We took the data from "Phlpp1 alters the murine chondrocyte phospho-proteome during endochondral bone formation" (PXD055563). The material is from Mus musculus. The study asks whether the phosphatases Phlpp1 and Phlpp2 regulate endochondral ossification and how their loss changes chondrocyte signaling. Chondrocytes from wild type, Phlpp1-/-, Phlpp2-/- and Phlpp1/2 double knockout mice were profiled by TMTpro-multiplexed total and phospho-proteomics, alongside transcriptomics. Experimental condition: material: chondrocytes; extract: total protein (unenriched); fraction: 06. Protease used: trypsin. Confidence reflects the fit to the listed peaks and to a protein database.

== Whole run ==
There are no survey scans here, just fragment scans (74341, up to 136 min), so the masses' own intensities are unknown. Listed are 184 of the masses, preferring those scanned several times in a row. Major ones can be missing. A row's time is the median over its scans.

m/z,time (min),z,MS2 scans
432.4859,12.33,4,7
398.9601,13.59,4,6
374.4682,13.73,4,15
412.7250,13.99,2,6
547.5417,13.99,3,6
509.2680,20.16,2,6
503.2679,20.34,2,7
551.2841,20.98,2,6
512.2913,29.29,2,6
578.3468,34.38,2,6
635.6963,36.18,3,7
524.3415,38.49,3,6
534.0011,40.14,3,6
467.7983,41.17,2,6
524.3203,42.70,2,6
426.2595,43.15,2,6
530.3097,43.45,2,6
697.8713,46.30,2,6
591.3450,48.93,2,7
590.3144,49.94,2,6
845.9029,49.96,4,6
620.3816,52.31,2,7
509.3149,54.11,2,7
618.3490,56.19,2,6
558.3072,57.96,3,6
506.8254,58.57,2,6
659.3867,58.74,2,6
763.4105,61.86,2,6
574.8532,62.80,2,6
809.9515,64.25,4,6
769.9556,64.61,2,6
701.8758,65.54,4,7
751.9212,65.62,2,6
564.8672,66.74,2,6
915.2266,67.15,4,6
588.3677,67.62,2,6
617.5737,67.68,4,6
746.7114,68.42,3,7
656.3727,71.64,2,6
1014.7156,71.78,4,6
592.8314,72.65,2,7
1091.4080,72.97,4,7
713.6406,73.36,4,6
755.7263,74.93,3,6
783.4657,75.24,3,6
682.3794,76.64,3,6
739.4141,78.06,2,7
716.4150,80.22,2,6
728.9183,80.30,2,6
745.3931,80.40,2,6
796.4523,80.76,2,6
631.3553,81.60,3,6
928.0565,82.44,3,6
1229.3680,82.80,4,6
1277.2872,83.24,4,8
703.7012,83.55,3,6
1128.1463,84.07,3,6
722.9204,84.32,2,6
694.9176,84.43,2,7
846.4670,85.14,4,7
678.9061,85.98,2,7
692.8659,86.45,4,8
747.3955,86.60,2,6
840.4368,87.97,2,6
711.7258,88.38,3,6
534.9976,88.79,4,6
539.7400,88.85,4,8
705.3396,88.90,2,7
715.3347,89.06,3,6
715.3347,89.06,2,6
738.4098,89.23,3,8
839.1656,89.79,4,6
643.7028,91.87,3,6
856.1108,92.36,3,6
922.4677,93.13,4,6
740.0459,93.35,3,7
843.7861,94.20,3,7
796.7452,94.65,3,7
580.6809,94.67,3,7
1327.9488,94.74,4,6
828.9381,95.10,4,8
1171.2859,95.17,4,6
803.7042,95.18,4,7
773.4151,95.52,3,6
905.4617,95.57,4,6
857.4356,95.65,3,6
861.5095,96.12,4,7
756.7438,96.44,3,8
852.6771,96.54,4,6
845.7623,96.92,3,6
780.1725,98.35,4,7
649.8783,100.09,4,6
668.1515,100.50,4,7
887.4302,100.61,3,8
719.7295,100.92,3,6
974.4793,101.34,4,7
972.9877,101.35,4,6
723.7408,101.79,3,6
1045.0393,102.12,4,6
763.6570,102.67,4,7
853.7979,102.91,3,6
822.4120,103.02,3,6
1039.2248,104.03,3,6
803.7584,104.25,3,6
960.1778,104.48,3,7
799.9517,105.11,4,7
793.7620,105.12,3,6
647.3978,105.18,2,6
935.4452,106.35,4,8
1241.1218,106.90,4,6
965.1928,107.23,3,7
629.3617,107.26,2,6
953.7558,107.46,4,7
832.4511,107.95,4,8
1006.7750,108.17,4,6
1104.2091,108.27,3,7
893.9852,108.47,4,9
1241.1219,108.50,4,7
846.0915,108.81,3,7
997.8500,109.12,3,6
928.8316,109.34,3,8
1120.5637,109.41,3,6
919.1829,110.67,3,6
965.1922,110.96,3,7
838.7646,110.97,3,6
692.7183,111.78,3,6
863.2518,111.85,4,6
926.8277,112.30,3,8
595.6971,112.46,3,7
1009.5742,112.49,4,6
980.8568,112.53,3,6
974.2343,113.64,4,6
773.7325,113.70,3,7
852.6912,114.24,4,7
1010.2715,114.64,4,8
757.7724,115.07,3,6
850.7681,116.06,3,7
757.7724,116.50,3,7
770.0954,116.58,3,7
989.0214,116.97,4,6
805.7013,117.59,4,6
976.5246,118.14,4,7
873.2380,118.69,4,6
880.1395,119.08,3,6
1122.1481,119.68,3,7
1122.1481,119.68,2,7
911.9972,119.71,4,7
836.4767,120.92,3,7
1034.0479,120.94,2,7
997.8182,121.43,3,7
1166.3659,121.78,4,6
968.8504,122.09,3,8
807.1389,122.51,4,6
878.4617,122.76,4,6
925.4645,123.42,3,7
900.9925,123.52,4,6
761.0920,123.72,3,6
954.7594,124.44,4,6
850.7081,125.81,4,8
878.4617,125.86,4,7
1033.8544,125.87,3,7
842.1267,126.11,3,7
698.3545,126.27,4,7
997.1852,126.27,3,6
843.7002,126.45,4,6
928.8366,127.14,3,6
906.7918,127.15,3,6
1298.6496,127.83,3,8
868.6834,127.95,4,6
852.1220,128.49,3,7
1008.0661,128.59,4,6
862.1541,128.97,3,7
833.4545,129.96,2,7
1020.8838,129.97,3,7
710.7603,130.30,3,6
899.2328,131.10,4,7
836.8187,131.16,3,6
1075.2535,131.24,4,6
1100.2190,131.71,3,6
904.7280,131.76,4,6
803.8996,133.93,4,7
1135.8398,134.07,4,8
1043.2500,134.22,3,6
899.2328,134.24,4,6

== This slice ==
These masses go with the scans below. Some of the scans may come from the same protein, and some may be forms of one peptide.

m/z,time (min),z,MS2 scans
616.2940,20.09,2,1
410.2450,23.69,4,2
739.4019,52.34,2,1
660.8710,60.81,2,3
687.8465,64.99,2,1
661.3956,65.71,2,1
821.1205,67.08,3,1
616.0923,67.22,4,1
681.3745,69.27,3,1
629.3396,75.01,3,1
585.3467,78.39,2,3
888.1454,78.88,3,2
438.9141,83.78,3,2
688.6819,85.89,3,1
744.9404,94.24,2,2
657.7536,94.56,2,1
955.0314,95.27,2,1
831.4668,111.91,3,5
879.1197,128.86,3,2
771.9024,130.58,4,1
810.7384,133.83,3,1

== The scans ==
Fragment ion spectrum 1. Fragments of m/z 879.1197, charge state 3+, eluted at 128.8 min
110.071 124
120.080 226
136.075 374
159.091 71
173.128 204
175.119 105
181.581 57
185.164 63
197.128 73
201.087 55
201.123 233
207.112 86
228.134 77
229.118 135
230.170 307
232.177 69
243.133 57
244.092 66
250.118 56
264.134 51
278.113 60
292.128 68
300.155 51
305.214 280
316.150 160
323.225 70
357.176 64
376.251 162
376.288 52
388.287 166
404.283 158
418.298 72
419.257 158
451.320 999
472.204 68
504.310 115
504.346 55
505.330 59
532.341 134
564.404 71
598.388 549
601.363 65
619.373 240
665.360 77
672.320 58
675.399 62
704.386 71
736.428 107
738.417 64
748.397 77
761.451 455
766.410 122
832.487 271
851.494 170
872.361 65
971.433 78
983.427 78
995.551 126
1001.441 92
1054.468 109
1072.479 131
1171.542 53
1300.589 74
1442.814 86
Ion assignments: 120.080 F immonium; 136.075 Y immonium; 173.128 a2+; 201.087 int(AE); 201.123 b2+; 228.134 int(VQ); 229.118 int(DL); 243.133 int(EL); 244.092 int(QD); 264.134 int(QY-CO); 292.128 int(QY); 300.155 int(EAV); 305.214 whole tag; 316.150 b3+; 357.176 int(DLQ); 451.320 y1+; 472.204 int(DLQD); 598.388 y2+; 672.320 b6+; 761.451 y3+; 832.487 y4+; 983.427 b9-H2O+; 995.551 y5+; 1001.441 b9+; 1054.468 b10-H2O+; 1072.479 b10+; 1171.542 b11+; 1300.589 b12+
Suggested sequence: TVDLQDAEEAVELVQYAYFK(tmtpro)
How sure: high
Other candidates: none
From: DNA replication licensing factor MCM3 (Mcm3, P25206)

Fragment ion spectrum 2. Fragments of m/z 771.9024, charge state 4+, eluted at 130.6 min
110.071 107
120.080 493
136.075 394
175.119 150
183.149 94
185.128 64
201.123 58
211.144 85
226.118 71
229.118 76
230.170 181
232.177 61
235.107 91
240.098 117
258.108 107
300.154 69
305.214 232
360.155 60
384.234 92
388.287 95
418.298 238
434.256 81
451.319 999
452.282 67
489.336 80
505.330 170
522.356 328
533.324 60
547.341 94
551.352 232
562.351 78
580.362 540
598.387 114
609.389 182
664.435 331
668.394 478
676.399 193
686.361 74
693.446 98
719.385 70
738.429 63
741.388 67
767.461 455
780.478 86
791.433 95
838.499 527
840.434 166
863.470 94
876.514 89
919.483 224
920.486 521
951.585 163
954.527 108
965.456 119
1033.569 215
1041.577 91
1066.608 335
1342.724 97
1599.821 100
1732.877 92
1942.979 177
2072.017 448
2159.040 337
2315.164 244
Ion assignments: 110.071 H immonium; 120.080 F immonium; 136.075 Y immonium; 305.214 whole tag; 360.155 int(PDF); 451.319 y1+; 452.282 b1+; 505.330 y2-NH3+; 522.356 y2+; 551.352 b2+; 609.389 y3+; 664.435 b3+; 738.429 y4+; 876.514 b5+
Suggested sequence: (tmtpro)-FVIPDFMSFTSHIDELYESAK(tmtpro)
How sure: fairly high
Other candidates: none
From: Glutaminase kidney isoform, mitochondrial (Gls, D3Z7P3)

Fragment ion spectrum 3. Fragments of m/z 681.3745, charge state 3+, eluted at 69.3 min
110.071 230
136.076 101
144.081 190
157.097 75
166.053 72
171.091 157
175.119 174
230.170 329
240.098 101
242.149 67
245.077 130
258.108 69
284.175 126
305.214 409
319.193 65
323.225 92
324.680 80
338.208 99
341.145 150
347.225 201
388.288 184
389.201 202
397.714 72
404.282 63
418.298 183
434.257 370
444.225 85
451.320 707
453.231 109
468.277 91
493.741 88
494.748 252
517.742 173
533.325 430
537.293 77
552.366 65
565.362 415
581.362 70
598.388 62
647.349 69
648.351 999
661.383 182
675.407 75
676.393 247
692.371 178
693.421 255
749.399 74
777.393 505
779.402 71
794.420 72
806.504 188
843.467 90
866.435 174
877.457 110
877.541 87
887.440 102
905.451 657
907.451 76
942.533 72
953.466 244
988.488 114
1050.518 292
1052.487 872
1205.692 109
Ion assignments: 240.098 int(EQ-H2O); 242.149 int(IQ); 245.077 int(DE); 258.108 int(EQ); 305.214 whole tag; 434.257 b1+; 451.320 y1+; 533.325 b2+; 565.362 y2+; 648.351 b3+; 675.407 y3-H2O+; 676.393 y3-NH3+; 693.421 y3+; 749.399 a4+; 777.393 b4+; 806.504 y4+; 877.457 a5+; 877.541 y5+; 887.440 b5-H2O+; 905.451 b5+; 988.488 b6-CH4SO+; 1052.487 b6+
Suggested sequence: (tmtpro)-EVDEQM(ox)LAIQNK(tmtpro)
How sure: high
Other candidates: none
From: Tubulin beta-6 chain (Tubb6, Q922F4)

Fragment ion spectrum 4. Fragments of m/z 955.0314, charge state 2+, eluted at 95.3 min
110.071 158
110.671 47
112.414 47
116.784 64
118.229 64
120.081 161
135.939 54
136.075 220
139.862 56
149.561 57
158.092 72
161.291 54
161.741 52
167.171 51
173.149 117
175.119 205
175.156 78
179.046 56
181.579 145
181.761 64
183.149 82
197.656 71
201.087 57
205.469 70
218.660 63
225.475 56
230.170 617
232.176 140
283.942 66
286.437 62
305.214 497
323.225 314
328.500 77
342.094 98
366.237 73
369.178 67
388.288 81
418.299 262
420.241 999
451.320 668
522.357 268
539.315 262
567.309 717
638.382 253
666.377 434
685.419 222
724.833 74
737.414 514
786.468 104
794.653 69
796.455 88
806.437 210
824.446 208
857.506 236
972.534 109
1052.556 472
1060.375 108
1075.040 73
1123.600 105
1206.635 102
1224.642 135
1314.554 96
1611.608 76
Ion assignments: 120.081 F immonium; 136.075 Y immonium; 305.214 whole tag; 420.241 b1+; 451.320 y1+; 522.357 y2+; 539.315 a2+; 567.309 b2+; 638.382 a3+; 666.377 b3+; 685.419 y3+; 737.414 b4+; 786.468 y4+; 796.455 a5+; 806.437 b5-H2O+; 824.446 b5+; 857.506 y5+; 972.534 y6+; 1052.556 b7+; 1123.600 b8+; 1206.635 b9-H2O+; 1224.642 b9+
Suggested sequence: (tmtpro)-DFVASIDATYAK(tmtpro)
How sure: high
Other candidates: none
From: DNA replication licensing factor MCM3 (Mcm3, P25206)

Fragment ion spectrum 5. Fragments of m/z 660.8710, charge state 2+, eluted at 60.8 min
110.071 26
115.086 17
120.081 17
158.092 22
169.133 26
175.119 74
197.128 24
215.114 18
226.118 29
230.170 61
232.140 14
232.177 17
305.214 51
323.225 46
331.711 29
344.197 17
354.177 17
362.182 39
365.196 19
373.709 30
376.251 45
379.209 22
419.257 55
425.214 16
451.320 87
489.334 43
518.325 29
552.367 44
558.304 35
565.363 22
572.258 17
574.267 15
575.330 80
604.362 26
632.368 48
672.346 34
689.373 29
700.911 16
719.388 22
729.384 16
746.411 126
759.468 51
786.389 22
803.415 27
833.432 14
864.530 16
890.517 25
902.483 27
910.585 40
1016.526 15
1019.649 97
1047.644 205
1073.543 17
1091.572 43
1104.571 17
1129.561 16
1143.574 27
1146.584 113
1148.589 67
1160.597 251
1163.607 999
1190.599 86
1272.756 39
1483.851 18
Ion assignments: 120.081 F immonium; 158.092 y1-NH3+; 175.119 y1+; 215.114 y2-NH3+; 232.140 y2+; 305.214 whole tag; 344.197 int(PVF); 362.182 y3-NH3+; 379.209 y3+; 419.257 b1+; 425.214 int(VNNP); 518.325 b2+; 558.304 y5-NH3+; 575.330 y5+; 632.368 b3+; 672.346 y6-NH3+; 689.373 y6+; 729.384 b4-NH3+; 746.411 b4+; 786.389 y7-NH3+; 803.415 y7+; 902.483 y8+
Suggested sequence: (tmtpro)-NVNNPVFGR
How sure: high
Other candidates: none
From: Calpain-6 (Capn6, O35646)

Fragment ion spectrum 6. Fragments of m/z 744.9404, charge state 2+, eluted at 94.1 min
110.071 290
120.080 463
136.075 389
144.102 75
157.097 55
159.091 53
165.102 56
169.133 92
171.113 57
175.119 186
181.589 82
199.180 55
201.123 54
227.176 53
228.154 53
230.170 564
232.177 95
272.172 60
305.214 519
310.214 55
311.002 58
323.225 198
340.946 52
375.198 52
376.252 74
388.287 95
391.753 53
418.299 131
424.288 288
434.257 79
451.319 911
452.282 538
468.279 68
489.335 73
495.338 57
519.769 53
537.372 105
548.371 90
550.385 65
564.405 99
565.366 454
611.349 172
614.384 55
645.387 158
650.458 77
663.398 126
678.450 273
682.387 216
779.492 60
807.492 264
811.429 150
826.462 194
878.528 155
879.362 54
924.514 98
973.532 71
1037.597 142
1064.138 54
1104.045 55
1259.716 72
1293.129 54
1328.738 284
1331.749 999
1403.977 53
Ion assignments: 120.080 F immonium; 199.180 int(LL-CO); 227.176 int(LL); 305.214 whole tag; 424.288 a1+; 451.319 y1+; 452.282 b1+; 537.372 a2+; 565.366 b2+; 611.349 y2+; 650.458 a3+; 678.450 b3+; 682.387 y3+; 807.492 b4+; 811.429 y4+; 878.528 b5+; 924.514 y5+; 1037.597 y6+
Suggested sequence: (tmtpro)-FLLEAC(cam)K(tmtpro)
How sure: fairly high
Other candidates: (tmtpro)-FLIEAC(cam)K(tmtpro) (very low)
From: Glutaminase kidney isoform, mitochondrial (Gls, D3Z7P3) (or a close relative)

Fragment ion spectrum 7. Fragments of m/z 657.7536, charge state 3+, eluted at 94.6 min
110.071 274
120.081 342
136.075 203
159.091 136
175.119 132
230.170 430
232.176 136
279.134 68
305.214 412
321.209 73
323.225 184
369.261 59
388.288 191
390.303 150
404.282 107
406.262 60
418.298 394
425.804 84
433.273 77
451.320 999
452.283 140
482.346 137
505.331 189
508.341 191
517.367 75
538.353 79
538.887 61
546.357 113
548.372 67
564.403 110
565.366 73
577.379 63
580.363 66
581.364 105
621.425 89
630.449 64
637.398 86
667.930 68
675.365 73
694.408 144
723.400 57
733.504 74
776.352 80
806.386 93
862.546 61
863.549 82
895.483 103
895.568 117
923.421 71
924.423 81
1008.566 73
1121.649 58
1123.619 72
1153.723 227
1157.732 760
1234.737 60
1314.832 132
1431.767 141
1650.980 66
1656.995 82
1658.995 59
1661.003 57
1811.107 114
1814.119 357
Ion assignments: 159.091 W immonium; 305.214 whole tag; 369.261 b1++; 425.804 b2++; 451.320 y1+; 482.346 b3++; 538.887 b4++; 637.398 y2+; 667.930 b6++; 895.483 y4+; 1008.566 y5+; 1121.649 y6+; 1234.737 y7+
Suggested sequence: (tmtpro)-K(tmtpro)ILIEEWK(tmtpro)
How sure: high
Other candidates: none
From: Glucosidase 2 subunit beta (Prkcsh, O08795)

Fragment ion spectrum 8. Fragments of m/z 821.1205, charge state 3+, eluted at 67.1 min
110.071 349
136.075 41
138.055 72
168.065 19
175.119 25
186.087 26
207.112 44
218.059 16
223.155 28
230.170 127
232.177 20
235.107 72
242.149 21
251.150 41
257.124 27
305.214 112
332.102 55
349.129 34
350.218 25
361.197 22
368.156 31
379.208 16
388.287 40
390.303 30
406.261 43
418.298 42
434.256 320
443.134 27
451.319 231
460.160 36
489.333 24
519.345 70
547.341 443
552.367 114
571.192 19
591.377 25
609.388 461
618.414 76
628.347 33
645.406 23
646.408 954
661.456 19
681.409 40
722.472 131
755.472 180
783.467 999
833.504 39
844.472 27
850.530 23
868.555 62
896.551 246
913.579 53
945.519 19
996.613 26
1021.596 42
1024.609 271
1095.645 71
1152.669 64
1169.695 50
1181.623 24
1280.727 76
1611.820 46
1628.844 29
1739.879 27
Ion assignments: 110.071 H immonium; 186.087 int(GQ); 218.059 int(C(cam)G); 223.155 int(HI-CO); 242.149 int(IQ); 251.150 int(HI); 257.124 int(QAG); 305.214 whole tag; 332.102 int(C(cam)GN); 350.218 int(IVH); 379.208 int(HIQ); 406.261 a1+; 434.256 b1+; 451.319 y1+; 460.160 int(QC(cam)GN); 519.345 a2+; 547.341 b2+; 552.367 y2+; 591.377 y3-H2O+; 609.388 y3+; 618.414 a3+; 646.408 b3+; 722.472 y4+; 755.472 a4+; 783.467 b4+; 833.504 y5-NH3+; 850.530 y5+; 868.555 a5+; 896.551 b5+; 996.613 a6+; 1021.596 y7+; 1024.609 b6+; 1095.645 b7+; 1152.669 b8+; 1181.623 y8+; 1280.727 b9+; 1611.820 b12+; 1739.879 b13+
Suggested sequence: (tmtpro)-EIVHIQAGQC(cam)GNQIGTK(tmtpro)
How sure: high
Other candidates: none
From: Tubulin beta-6 chain (Tubb6, Q922F4)

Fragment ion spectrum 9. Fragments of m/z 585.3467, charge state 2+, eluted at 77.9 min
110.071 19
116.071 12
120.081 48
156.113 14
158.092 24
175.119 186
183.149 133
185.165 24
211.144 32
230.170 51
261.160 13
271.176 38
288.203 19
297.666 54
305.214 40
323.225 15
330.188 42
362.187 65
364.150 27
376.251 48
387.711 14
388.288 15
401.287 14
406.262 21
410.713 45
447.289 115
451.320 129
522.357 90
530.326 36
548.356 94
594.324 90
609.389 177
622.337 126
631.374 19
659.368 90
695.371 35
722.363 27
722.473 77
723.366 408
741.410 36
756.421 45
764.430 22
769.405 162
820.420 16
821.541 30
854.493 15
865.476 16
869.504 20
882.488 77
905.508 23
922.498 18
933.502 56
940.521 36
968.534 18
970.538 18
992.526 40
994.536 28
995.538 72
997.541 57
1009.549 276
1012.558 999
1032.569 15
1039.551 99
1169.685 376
Ion assignments: 120.081 F immonium; 158.092 y1-NH3+; 175.119 y1+; 271.176 y2-NH3+; 288.203 y2+; 305.214 whole tag; 401.287 y3+; 406.262 b1+; 548.356 y4+; 622.337 b3+; 741.410 a4+; 764.430 y6+; 769.405 b4+; 854.493 a5+; 882.488 b5+; 1169.685 p+
Suggested sequence: (tmtpro)-TSEFLLR
How sure: high
Other candidates: none
From: Calpain-6 (Capn6, O35646)

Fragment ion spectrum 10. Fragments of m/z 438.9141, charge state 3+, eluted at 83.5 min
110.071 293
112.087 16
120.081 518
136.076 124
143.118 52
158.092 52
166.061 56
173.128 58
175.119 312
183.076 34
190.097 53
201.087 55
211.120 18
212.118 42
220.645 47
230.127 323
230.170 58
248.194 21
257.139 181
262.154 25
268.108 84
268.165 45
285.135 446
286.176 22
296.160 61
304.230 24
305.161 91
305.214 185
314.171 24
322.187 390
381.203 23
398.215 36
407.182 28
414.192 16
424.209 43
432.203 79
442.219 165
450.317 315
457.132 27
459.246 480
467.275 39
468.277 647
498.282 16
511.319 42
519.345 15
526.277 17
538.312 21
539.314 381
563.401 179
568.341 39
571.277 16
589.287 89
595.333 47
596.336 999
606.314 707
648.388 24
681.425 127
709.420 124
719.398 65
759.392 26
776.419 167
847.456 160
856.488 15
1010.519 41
Ion assignments: 110.071 H immonium; 112.087 R-NH3 immonium; 120.081 F immonium; 136.076 Y immonium; 158.092 y1-NH3+; 175.119 y1+; 230.127 y3++; 257.139 int(FH-CO); 285.135 int(FH); 305.161 y2-NH3+; 305.214 whole tag; 322.187 y2+; 432.203 int(FHF); 442.219 y3-NH3+; 459.246 y3+; 468.277 b1+; 511.319 a2+; 539.314 b2+; 568.341 a3+; 589.287 y4-NH3+; 596.336 b3+; 606.314 y4+; 681.425 a4+; 709.420 b4+; 719.398 y5+; 759.392 y6-NH3+; 776.419 y6+; 847.456 y7+; 856.488 b5+
Suggested sequence: (tmtpro)-YAGIFHFR
How sure: high
Other candidates: none
From: Calpain-6 (Capn6, O35646)

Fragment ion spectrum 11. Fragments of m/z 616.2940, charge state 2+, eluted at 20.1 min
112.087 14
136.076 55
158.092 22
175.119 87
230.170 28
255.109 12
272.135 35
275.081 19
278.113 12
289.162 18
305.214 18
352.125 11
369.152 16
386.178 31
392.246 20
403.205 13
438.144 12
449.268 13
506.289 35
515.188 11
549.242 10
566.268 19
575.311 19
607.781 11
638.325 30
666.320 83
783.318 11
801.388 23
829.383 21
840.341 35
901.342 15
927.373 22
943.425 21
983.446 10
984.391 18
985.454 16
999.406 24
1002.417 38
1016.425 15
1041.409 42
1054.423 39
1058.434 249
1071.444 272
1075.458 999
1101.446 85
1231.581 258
Ion assignments: 112.087 R-NH3 immonium; 136.076 Y immonium; 158.092 y1-NH3+; 175.119 y1+; 272.135 y2-NH3+; 289.162 y2+; 305.214 whole tag; 386.178 y3-NH3+; 392.246 b1+; 403.205 y3+; 449.268 b2+; 506.289 b3+; 549.242 y4-NH3+; 566.268 y4+; 607.781 p-NH3++; 638.325 a4+; 666.320 b4+; 783.318 y6+; 801.388 a5+; 829.383 b5+; 840.341 y7+; 943.425 b6+; 1231.581 p+
Suggested sequence: (tmtpro)-SGGC(cam)YNNR
How sure: high
Other candidates: none
From: Calpain-6 (Capn6, O35646)

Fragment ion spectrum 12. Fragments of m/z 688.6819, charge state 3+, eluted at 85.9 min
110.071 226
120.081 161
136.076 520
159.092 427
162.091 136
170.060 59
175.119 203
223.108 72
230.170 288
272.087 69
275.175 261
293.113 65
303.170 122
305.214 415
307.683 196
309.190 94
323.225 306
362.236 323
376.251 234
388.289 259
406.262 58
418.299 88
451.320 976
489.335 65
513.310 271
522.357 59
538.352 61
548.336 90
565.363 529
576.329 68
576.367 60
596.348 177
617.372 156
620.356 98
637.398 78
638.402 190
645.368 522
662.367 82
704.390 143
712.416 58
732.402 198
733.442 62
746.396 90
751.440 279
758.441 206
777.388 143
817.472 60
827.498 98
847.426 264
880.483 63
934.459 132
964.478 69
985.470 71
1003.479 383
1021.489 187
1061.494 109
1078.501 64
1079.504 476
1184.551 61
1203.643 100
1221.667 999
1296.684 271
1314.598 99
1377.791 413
Ion assignments: 136.076 Y immonium; 159.092 W immonium; 305.214 whole tag; 362.236 b1+; 451.320 y1+; 548.336 y2-NH3+; 565.363 y2+; 617.372 a3+; 645.368 b3+; 732.402 b4+; 751.440 y3+; 847.426 b5+; 880.483 y4+; 934.459 b6+; 1003.479 b7-H2O+; 1021.489 b7+; 1184.551 b8+
Suggested sequence: (tmtpro)-GPWSDSSYEWNK(tmtpro)
How sure: high
Other candidates: none
From: Calpain-1 catalytic subunit (Capn1, O35350)

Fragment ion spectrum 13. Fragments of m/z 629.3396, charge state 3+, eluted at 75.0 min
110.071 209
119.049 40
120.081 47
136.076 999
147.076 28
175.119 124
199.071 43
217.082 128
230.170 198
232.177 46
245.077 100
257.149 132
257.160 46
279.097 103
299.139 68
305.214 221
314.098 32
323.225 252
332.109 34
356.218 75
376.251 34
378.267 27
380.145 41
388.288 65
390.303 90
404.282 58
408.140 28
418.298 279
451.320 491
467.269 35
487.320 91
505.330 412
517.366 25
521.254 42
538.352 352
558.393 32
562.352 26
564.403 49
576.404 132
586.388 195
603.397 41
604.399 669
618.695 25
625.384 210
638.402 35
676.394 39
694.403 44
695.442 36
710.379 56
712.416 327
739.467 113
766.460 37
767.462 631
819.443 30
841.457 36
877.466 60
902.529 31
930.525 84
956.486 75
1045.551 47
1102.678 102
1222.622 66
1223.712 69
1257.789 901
Ion assignments: 136.076 Y immonium; 199.071 int(ES-H2O); 217.082 int(ES); 245.077 int(N(deam)E); 279.097 int(YN(deam)); 305.214 whole tag; 314.098 int(N(deam)ES-H2O); 332.109 int(N(deam)ES); 390.303 a1+; 408.140 int(YN(deam)E); 418.298 b1+; 451.320 y1+; 487.320 b2-H2O+; 505.330 b2+; 538.352 y2+; 576.404 a3+; 586.388 b3-H2O+; 604.399 b3+; 625.384 y3+; 694.403 y4-H2O+; 712.416 y4+; 739.467 a4+; 767.462 b4+; 841.457 y5+; 902.529 a5+; 930.525 b5+; 956.486 y6+; 1045.551 b6+
Suggested sequence: (tmtpro)-ISVYYN(deam)ESSSK(tmtpro)
How sure: high
Other candidates: none
From: Tubulin beta-6 chain (Tubb6, Q922F4)

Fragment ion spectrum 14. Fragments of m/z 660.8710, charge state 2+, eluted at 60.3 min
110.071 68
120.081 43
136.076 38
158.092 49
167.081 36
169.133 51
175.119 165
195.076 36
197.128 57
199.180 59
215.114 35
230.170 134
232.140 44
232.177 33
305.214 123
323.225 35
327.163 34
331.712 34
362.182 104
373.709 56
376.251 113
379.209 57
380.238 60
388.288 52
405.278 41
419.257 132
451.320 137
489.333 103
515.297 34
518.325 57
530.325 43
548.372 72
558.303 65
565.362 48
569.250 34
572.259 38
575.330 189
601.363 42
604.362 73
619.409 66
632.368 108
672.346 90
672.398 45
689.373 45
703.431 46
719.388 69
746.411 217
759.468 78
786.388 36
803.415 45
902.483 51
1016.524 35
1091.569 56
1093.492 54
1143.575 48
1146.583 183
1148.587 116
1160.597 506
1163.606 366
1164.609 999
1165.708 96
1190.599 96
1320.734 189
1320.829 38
Same precursor as scan 5. Shared peaks include that scan's b4+, y1+, y2+, y3+, y5+, y6+, y7+ and y8+.
Ion assignments: 120.081 F immonium; 158.092 y1-NH3+; 175.119 y1+; 215.114 y2-NH3+; 232.140 y2+; 305.214 whole tag; 362.182 y3-NH3+; 379.209 y3+; 419.257 b1+; 518.325 b2+; 558.303 y5-NH3+; 575.330 y5+; 632.368 b3+; 672.346 y6-NH3+; 689.373 y6+; 746.411 b4+; 786.388 y7-NH3+; 803.415 y7+; 902.483 y8+; 1320.734 p+
Suggested sequence: (tmtpro)-NVNNPVFGR
How sure: high
Other candidates: none
From: Calpain-6 (Capn6, O35646)

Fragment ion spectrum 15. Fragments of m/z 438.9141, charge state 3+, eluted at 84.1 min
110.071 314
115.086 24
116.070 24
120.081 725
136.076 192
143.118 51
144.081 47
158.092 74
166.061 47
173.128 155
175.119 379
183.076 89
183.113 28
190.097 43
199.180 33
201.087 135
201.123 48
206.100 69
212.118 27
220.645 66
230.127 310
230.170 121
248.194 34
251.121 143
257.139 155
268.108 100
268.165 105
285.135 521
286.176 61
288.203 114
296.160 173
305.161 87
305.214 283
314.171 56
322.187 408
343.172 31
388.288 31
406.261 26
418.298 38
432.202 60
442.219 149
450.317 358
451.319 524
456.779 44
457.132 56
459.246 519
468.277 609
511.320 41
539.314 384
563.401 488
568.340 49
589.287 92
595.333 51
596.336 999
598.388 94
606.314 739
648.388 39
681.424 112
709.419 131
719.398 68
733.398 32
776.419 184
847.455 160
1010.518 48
The same precursor as scan 10. Recurring here: scan 10's y1+, y2+, y3+, y3++, y4+, y5+, y6+ and y7+.
Ion assignments: 110.071 H immonium; 120.081 F immonium; 136.076 Y immonium; 158.092 y1-NH3+; 175.119 y1+; 230.127 y3++; 257.139 int(FH-CO); 285.135 int(FH); 305.161 y2-NH3+; 305.214 whole tag; 322.187 y2+; 432.202 int(FHF); 442.219 y3-NH3+; 459.246 y3+; 468.277 b1+; 511.320 a2+; 539.314 b2+; 568.340 a3+; 589.287 y4-NH3+; 596.336 b3+; 606.314 y4+; 681.424 a4+; 709.419 b4+; 719.398 y5+; 776.419 y6+; 847.455 y7+
Suggested sequence: (tmtpro)-YAGIFHFR
How sure: high
Other candidates: none
From: Calpain-6 (Capn6, O35646)

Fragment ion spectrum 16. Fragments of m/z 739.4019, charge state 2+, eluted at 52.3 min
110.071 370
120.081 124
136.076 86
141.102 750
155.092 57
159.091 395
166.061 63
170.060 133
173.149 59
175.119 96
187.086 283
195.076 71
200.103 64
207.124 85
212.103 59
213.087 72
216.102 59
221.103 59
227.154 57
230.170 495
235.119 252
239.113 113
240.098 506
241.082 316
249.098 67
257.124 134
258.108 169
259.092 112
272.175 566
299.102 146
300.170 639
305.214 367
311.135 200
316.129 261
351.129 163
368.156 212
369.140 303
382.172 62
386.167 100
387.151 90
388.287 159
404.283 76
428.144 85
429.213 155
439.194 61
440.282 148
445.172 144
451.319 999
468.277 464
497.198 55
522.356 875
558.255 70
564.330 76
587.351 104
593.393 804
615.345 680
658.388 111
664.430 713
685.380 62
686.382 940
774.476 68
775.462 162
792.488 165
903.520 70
Ion assignments: 159.091 W immonium; 272.175 a2+; 300.170 b2+; 305.214 whole tag; 368.156 int(EQQ-H2O); 369.140 int(EEQ-H2O); 386.167 int(EQQ); 387.151 int(EEQ); 429.213 b3+; 445.172 int(WEE); 451.319 y1+; 522.356 y2+; 558.255 b4+; 593.393 y3+; 664.430 y4+; 775.462 y5-NH3+; 792.488 y5+; 903.520 y6-NH3+
Suggested sequence: LWEEQQAAAK(tmtpro)
How sure: high
Other candidates: none
From: Glucosidase 2 subunit beta (Prkcsh, O08795)

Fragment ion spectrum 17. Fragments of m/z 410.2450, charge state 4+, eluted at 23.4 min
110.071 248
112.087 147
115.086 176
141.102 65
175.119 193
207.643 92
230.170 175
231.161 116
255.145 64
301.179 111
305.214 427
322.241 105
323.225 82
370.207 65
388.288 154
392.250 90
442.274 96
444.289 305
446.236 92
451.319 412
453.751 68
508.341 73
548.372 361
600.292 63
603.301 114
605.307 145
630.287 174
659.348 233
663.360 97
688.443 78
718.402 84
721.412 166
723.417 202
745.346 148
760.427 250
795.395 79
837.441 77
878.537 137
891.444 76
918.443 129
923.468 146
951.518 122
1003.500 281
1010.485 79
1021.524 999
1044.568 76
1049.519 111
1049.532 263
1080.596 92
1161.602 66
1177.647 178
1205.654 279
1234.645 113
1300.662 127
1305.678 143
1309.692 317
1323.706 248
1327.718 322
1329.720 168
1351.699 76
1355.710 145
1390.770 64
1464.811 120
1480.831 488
Ion assignments: 112.087 R-NH3 immonium; 231.161 b1++; 305.214 whole tag; 451.319 y1+; 548.372 y2+; 760.427 b4+; 878.537 y5+; 1080.596 y7+; 1177.647 y8+
Suggested sequence: (tmtpro)-RPSDSSRPK(tmtpro)
How sure: fairly high
Other candidates: none
From: SNW domain-containing protein 1 (Snw1, A0A0B4J1E2)

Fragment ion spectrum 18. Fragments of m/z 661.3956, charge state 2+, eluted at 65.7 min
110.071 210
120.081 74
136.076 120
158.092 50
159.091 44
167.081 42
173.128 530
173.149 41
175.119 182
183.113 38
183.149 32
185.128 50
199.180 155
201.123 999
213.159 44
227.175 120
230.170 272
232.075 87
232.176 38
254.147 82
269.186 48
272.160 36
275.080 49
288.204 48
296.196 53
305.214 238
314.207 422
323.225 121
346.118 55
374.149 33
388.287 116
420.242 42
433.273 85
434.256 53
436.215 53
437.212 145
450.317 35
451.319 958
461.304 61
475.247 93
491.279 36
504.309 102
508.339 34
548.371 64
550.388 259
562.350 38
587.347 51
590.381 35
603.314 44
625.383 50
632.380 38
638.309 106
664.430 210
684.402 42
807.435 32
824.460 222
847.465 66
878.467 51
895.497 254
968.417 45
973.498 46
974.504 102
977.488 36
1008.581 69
Ion assignments: 173.128 a2+; 183.113 b2-H2O+; 185.128 int(IA); 199.180 int(LI-CO); 201.123 b2+; 213.159 int(VL); 227.175 int(LI); 232.075 int(AC(cam)); 275.080 int(C(cam)N); 296.196 b3-H2O+; 305.214 whole tag; 314.207 b3+; 346.118 int(AC(cam)N); 374.149 int(C(cam)NV); 451.319 y1+; 550.388 y2+; 664.430 y3+; 807.435 y4-NH3+; 824.460 y4+; 878.467 y5-NH3+; 895.497 y5+; 1008.581 y6+
Suggested sequence: TVLIAC(cam)NVK(tmtpro)
How sure: high
Other candidates: none
From: DNA replication licensing factor MCM3 (Mcm3, P25206)

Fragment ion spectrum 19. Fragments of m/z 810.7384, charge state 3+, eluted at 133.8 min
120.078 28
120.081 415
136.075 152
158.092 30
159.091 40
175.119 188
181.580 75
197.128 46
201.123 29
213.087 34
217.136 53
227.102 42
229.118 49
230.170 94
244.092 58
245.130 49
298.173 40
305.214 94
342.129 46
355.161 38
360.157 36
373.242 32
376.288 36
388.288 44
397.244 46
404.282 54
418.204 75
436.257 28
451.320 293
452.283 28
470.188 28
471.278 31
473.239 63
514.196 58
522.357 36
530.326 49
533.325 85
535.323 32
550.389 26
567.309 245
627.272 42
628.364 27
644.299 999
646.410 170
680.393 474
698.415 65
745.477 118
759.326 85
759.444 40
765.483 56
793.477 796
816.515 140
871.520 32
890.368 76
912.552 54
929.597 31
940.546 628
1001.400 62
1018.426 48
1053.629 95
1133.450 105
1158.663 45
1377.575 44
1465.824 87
Ion assignments: 120.081 F immonium; 158.092 y1-NH3+; 175.119 y1+; 201.123 int(DL-CO); 213.087 int(DP); 217.136 int(IM-CO); 227.102 int(PE); 229.118 int(DL); 244.092 int(DQ); 245.130 int(IM); 305.214 whole tag; 342.129 int(DPE); 355.161 int(PEQ); 360.157 int(MLD); 418.204 y3+; 452.283 b1+; 470.188 int(DPEQ); 473.239 int(IMLD); 567.309 b2+; 627.272 y5-NH3+; 644.299 y5+; 680.393 b3+; 759.326 y6+; 765.483 a4+; 793.477 b4+; 890.368 y7+; 912.552 a5+; 940.546 b5+; 1001.400 y8-NH3+; 1018.426 y8+; 1053.629 b6+; 1133.450 y9+; 1377.575 y11+
Suggested sequence: (tmtpro)-FDLLFIMLDQMDPEQDR
How sure: high
Other candidates: none
From: DNA replication licensing factor MCM3 (Mcm3, P25206)

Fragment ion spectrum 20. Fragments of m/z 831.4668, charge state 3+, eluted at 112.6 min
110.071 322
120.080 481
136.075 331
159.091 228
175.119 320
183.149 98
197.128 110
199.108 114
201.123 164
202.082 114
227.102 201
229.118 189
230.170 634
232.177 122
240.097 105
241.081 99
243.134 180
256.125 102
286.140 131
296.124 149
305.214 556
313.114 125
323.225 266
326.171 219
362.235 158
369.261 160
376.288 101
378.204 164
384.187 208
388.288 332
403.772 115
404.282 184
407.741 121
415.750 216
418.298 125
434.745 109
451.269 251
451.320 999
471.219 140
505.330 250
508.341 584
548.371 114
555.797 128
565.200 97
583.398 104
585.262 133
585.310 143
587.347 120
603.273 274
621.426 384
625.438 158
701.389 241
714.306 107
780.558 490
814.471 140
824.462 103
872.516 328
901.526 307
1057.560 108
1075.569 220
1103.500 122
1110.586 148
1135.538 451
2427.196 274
Ion assignments: 305.214 whole tag; 362.235 b1+; 451.320 y1+; 508.341 y2+; 587.347 b4+; 621.426 y3+; 701.389 b6+; 814.471 b7+; 1057.560 b10-H2O+; 1075.569 b10+
Suggested sequence: (tmtpro)-GPGAGGLSSSPSEILQELGK(tmtpro)
How sure: fairly high
Other candidates: none
From: Glutaminase kidney isoform, mitochondrial (Gls, D3Z7P3)

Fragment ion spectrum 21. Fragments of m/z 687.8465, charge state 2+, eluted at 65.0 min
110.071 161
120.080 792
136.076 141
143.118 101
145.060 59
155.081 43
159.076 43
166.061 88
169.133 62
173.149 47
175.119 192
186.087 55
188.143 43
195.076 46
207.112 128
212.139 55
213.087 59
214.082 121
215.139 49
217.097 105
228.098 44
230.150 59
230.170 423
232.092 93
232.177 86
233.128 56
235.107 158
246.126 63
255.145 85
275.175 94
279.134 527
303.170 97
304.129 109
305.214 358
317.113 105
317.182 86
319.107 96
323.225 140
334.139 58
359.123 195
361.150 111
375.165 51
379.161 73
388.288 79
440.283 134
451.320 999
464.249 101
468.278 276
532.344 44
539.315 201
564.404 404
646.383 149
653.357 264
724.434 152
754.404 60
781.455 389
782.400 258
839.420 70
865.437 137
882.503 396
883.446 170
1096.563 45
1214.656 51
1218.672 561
Ion assignments: 136.076 Y immonium; 279.134 y2+; 305.214 whole tag; 375.165 y3-H2O+; 440.283 a1+; 468.278 b1+; 539.315 b2+; 653.357 b3+; 754.404 a4+; 782.400 b4+; 865.437 b5-H2O+; 883.446 b5+; 1096.563 b7+
Suggested sequence: (tmtpro)-YANETVNPY
How sure: high
Other candidates: none
From: Calpain-6 (Capn6, O35646)

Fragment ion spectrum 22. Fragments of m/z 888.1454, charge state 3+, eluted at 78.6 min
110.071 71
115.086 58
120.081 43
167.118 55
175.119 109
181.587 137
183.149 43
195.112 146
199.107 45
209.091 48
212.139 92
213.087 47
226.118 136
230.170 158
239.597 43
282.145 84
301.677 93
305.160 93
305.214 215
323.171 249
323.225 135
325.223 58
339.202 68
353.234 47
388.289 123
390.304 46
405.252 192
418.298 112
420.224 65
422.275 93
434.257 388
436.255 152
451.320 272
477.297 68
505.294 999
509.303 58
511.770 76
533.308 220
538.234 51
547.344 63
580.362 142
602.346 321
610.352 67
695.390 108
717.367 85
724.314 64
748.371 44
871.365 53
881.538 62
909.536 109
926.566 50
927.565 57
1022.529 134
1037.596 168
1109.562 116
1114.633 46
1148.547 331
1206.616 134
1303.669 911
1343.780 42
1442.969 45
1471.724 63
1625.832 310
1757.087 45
Ion assignments: 167.118 int(PP-CO); 195.112 int(PP); 199.107 int(PT); 226.118 int(QP); 282.145 int(PPS); 305.214 whole tag; 323.171 int(QPP); 339.202 int(PLQ); 405.252 int(PPPL); 420.224 int(PPQP); 434.257 b1+; 436.255 int(PPLQ); 451.320 y1+; 477.297 a2+; 505.294 b2+; 511.770 y6++; 533.308 int(PPPLQ); 580.362 y2+; 602.346 b3+; 695.390 y3+; 881.538 a6+; 909.536 b6+; 1022.529 y6+; 1037.596 b7+; 1109.562 y7+; 1206.616 y8+; 1303.669 y9+; 1625.832 y12+
Suggested sequence: (tmtpro)-EAPPPLQPPQPPSPTEDEK(tmtpro)
How sure: high
Other candidates: none
From: Glucosidase 2 subunit beta (Prkcsh, O08795)

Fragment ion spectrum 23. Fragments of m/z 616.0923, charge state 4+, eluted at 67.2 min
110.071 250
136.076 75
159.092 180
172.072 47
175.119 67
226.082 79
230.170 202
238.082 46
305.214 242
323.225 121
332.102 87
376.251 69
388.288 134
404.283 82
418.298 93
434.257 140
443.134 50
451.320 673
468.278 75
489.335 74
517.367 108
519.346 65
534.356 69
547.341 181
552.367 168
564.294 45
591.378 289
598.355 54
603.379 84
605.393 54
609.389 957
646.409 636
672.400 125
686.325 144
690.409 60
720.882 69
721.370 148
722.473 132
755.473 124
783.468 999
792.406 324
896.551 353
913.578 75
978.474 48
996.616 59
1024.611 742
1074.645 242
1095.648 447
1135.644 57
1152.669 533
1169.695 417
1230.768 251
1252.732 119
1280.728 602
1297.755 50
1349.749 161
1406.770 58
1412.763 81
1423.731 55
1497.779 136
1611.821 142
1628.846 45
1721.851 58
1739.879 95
Same neutral mass as scan 8, in a different charge state and at about the same time. Recurring here: that scan's b8+, b9+, b12+, b13+, y1+, y2+, y3+ and y4+.
Ion assignments: 110.071 H immonium; 172.072 int(GN); 305.214 whole tag; 332.102 int(C(cam)GN); 434.257 b1+; 451.320 y1+; 519.346 a2+; 534.356 y2-H2O+; 547.341 b2+; 552.367 y2+; 591.378 y3-H2O+; 609.389 y3+; 646.409 b3+; 720.882 b10++; 722.473 y4+; 755.473 a4+; 783.468 b4+; 896.551 b5+; 996.616 a6+; 1024.611 b6+; 1095.648 b7+; 1135.644 b8-NH3+; 1152.669 b8+; 1252.732 a9+; 1280.728 b9+; 1423.731 b10-NH3+; 1497.779 b11+; 1611.821 b12+; 1739.879 b13+
Suggested sequence: (tmtpro)-EIVHIQAGQC(cam)GNQIGTK(tmtpro)
How sure: high
Other candidates: none
From: Tubulin beta-6 chain (Tubb6, Q922F4)

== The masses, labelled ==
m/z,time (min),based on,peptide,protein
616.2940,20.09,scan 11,(tmtpro)-SGGC(cam)YNNR,Capn6
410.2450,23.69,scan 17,(tmtpro)-RPSDSSRPK(tmtpro),Snw1
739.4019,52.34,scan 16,LWEEQQAAAK(tmtpro),Prkcsh
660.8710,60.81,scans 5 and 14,(tmtpro)-NVNNPVFGR,Capn6
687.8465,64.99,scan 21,(tmtpro)-YANETVNPY,Capn6
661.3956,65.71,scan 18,TVLIAC(cam)NVK(tmtpro),Mcm3
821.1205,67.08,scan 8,(tmtpro)-EIVHIQAGQC(cam)GNQIGTK(tmtpro),Tubb6
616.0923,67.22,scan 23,(tmtpro)-EIVHIQAGQC(cam)GNQIGTK(tmtpro),Tubb6
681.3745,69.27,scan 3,(tmtpro)-EVDEQM(ox)LAIQNK(tmtpro),Tubb6
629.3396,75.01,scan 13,(tmtpro)-ISVYYN(deam)ESSSK(tmtpro),Tubb6
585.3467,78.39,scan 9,(tmtpro)-TSEFLLR,Capn6
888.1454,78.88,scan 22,(tmtpro)-EAPPPLQPPQPPSPTEDEK(tmtpro),Prkcsh
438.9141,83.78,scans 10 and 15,(tmtpro)-YAGIFHFR,Capn6
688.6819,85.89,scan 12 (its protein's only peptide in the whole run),(tmtpro)-GPWSDSSYEWNK(tmtpro),Capn1 (rests on one peptide)
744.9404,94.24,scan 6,(tmtpro)-FLLEAC(cam)K(tmtpro),Gls (or a close relative)
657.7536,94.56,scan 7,(tmtpro)-K(tmtpro)ILIEEWK(tmtpro),Prkcsh
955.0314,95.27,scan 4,(tmtpro)-DFVASIDATYAK(tmtpro),Mcm3
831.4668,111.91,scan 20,(tmtpro)-GPGAGGLSSSPSEILQELGK(tmtpro),Gls
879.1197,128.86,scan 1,TVDLQDAEEAVELVQYAYFK(tmtpro),Mcm3
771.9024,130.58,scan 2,(tmtpro)-FVIPDFMSFTSHIDELYESAK(tmtpro),Gls
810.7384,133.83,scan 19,(tmtpro)-FDLLFIMLDQMDPEQDR,Mcm3

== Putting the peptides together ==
- Scans 1, 4, 18 and 19: 4 peptides of DNA replication licensing factor MCM3 (Mcm3, P25206). These scans cover residues 82-93, 258-266, 479-495 and 636-655 of its 812 residues.
- Scans 2, 6 and 20: 3 peptides of Glutaminase kidney isoform, mitochondrial (Gls, D3Z7P3). These scans cover residues 66-85, 224-244 and 609-615 of its 674 residues. 1 of the peptides could also come from a close relative.
- Scans 3, 8, 13 and 23: 3 peptides of Tubulin beta-6 chain (Tubb6, Q922F4). These scans cover residues 3-19, 47-57 and 325-336 of its 447 residues.
- Scans 5, 9, 10, 11, 14, 15 and 21: 5 peptides of Calpain-6 (Capn6, O35646). These scans cover residues 117-124, 342-350, 371-378, 479-485 and 532-540 of its 641 residues.
- Scans 7, 16 and 22: 3 peptides of Glucosidase 2 subunit beta (Prkcsh, O08795). These scans cover residues 142-149, 197-206 and 330-348 of its 521 residues.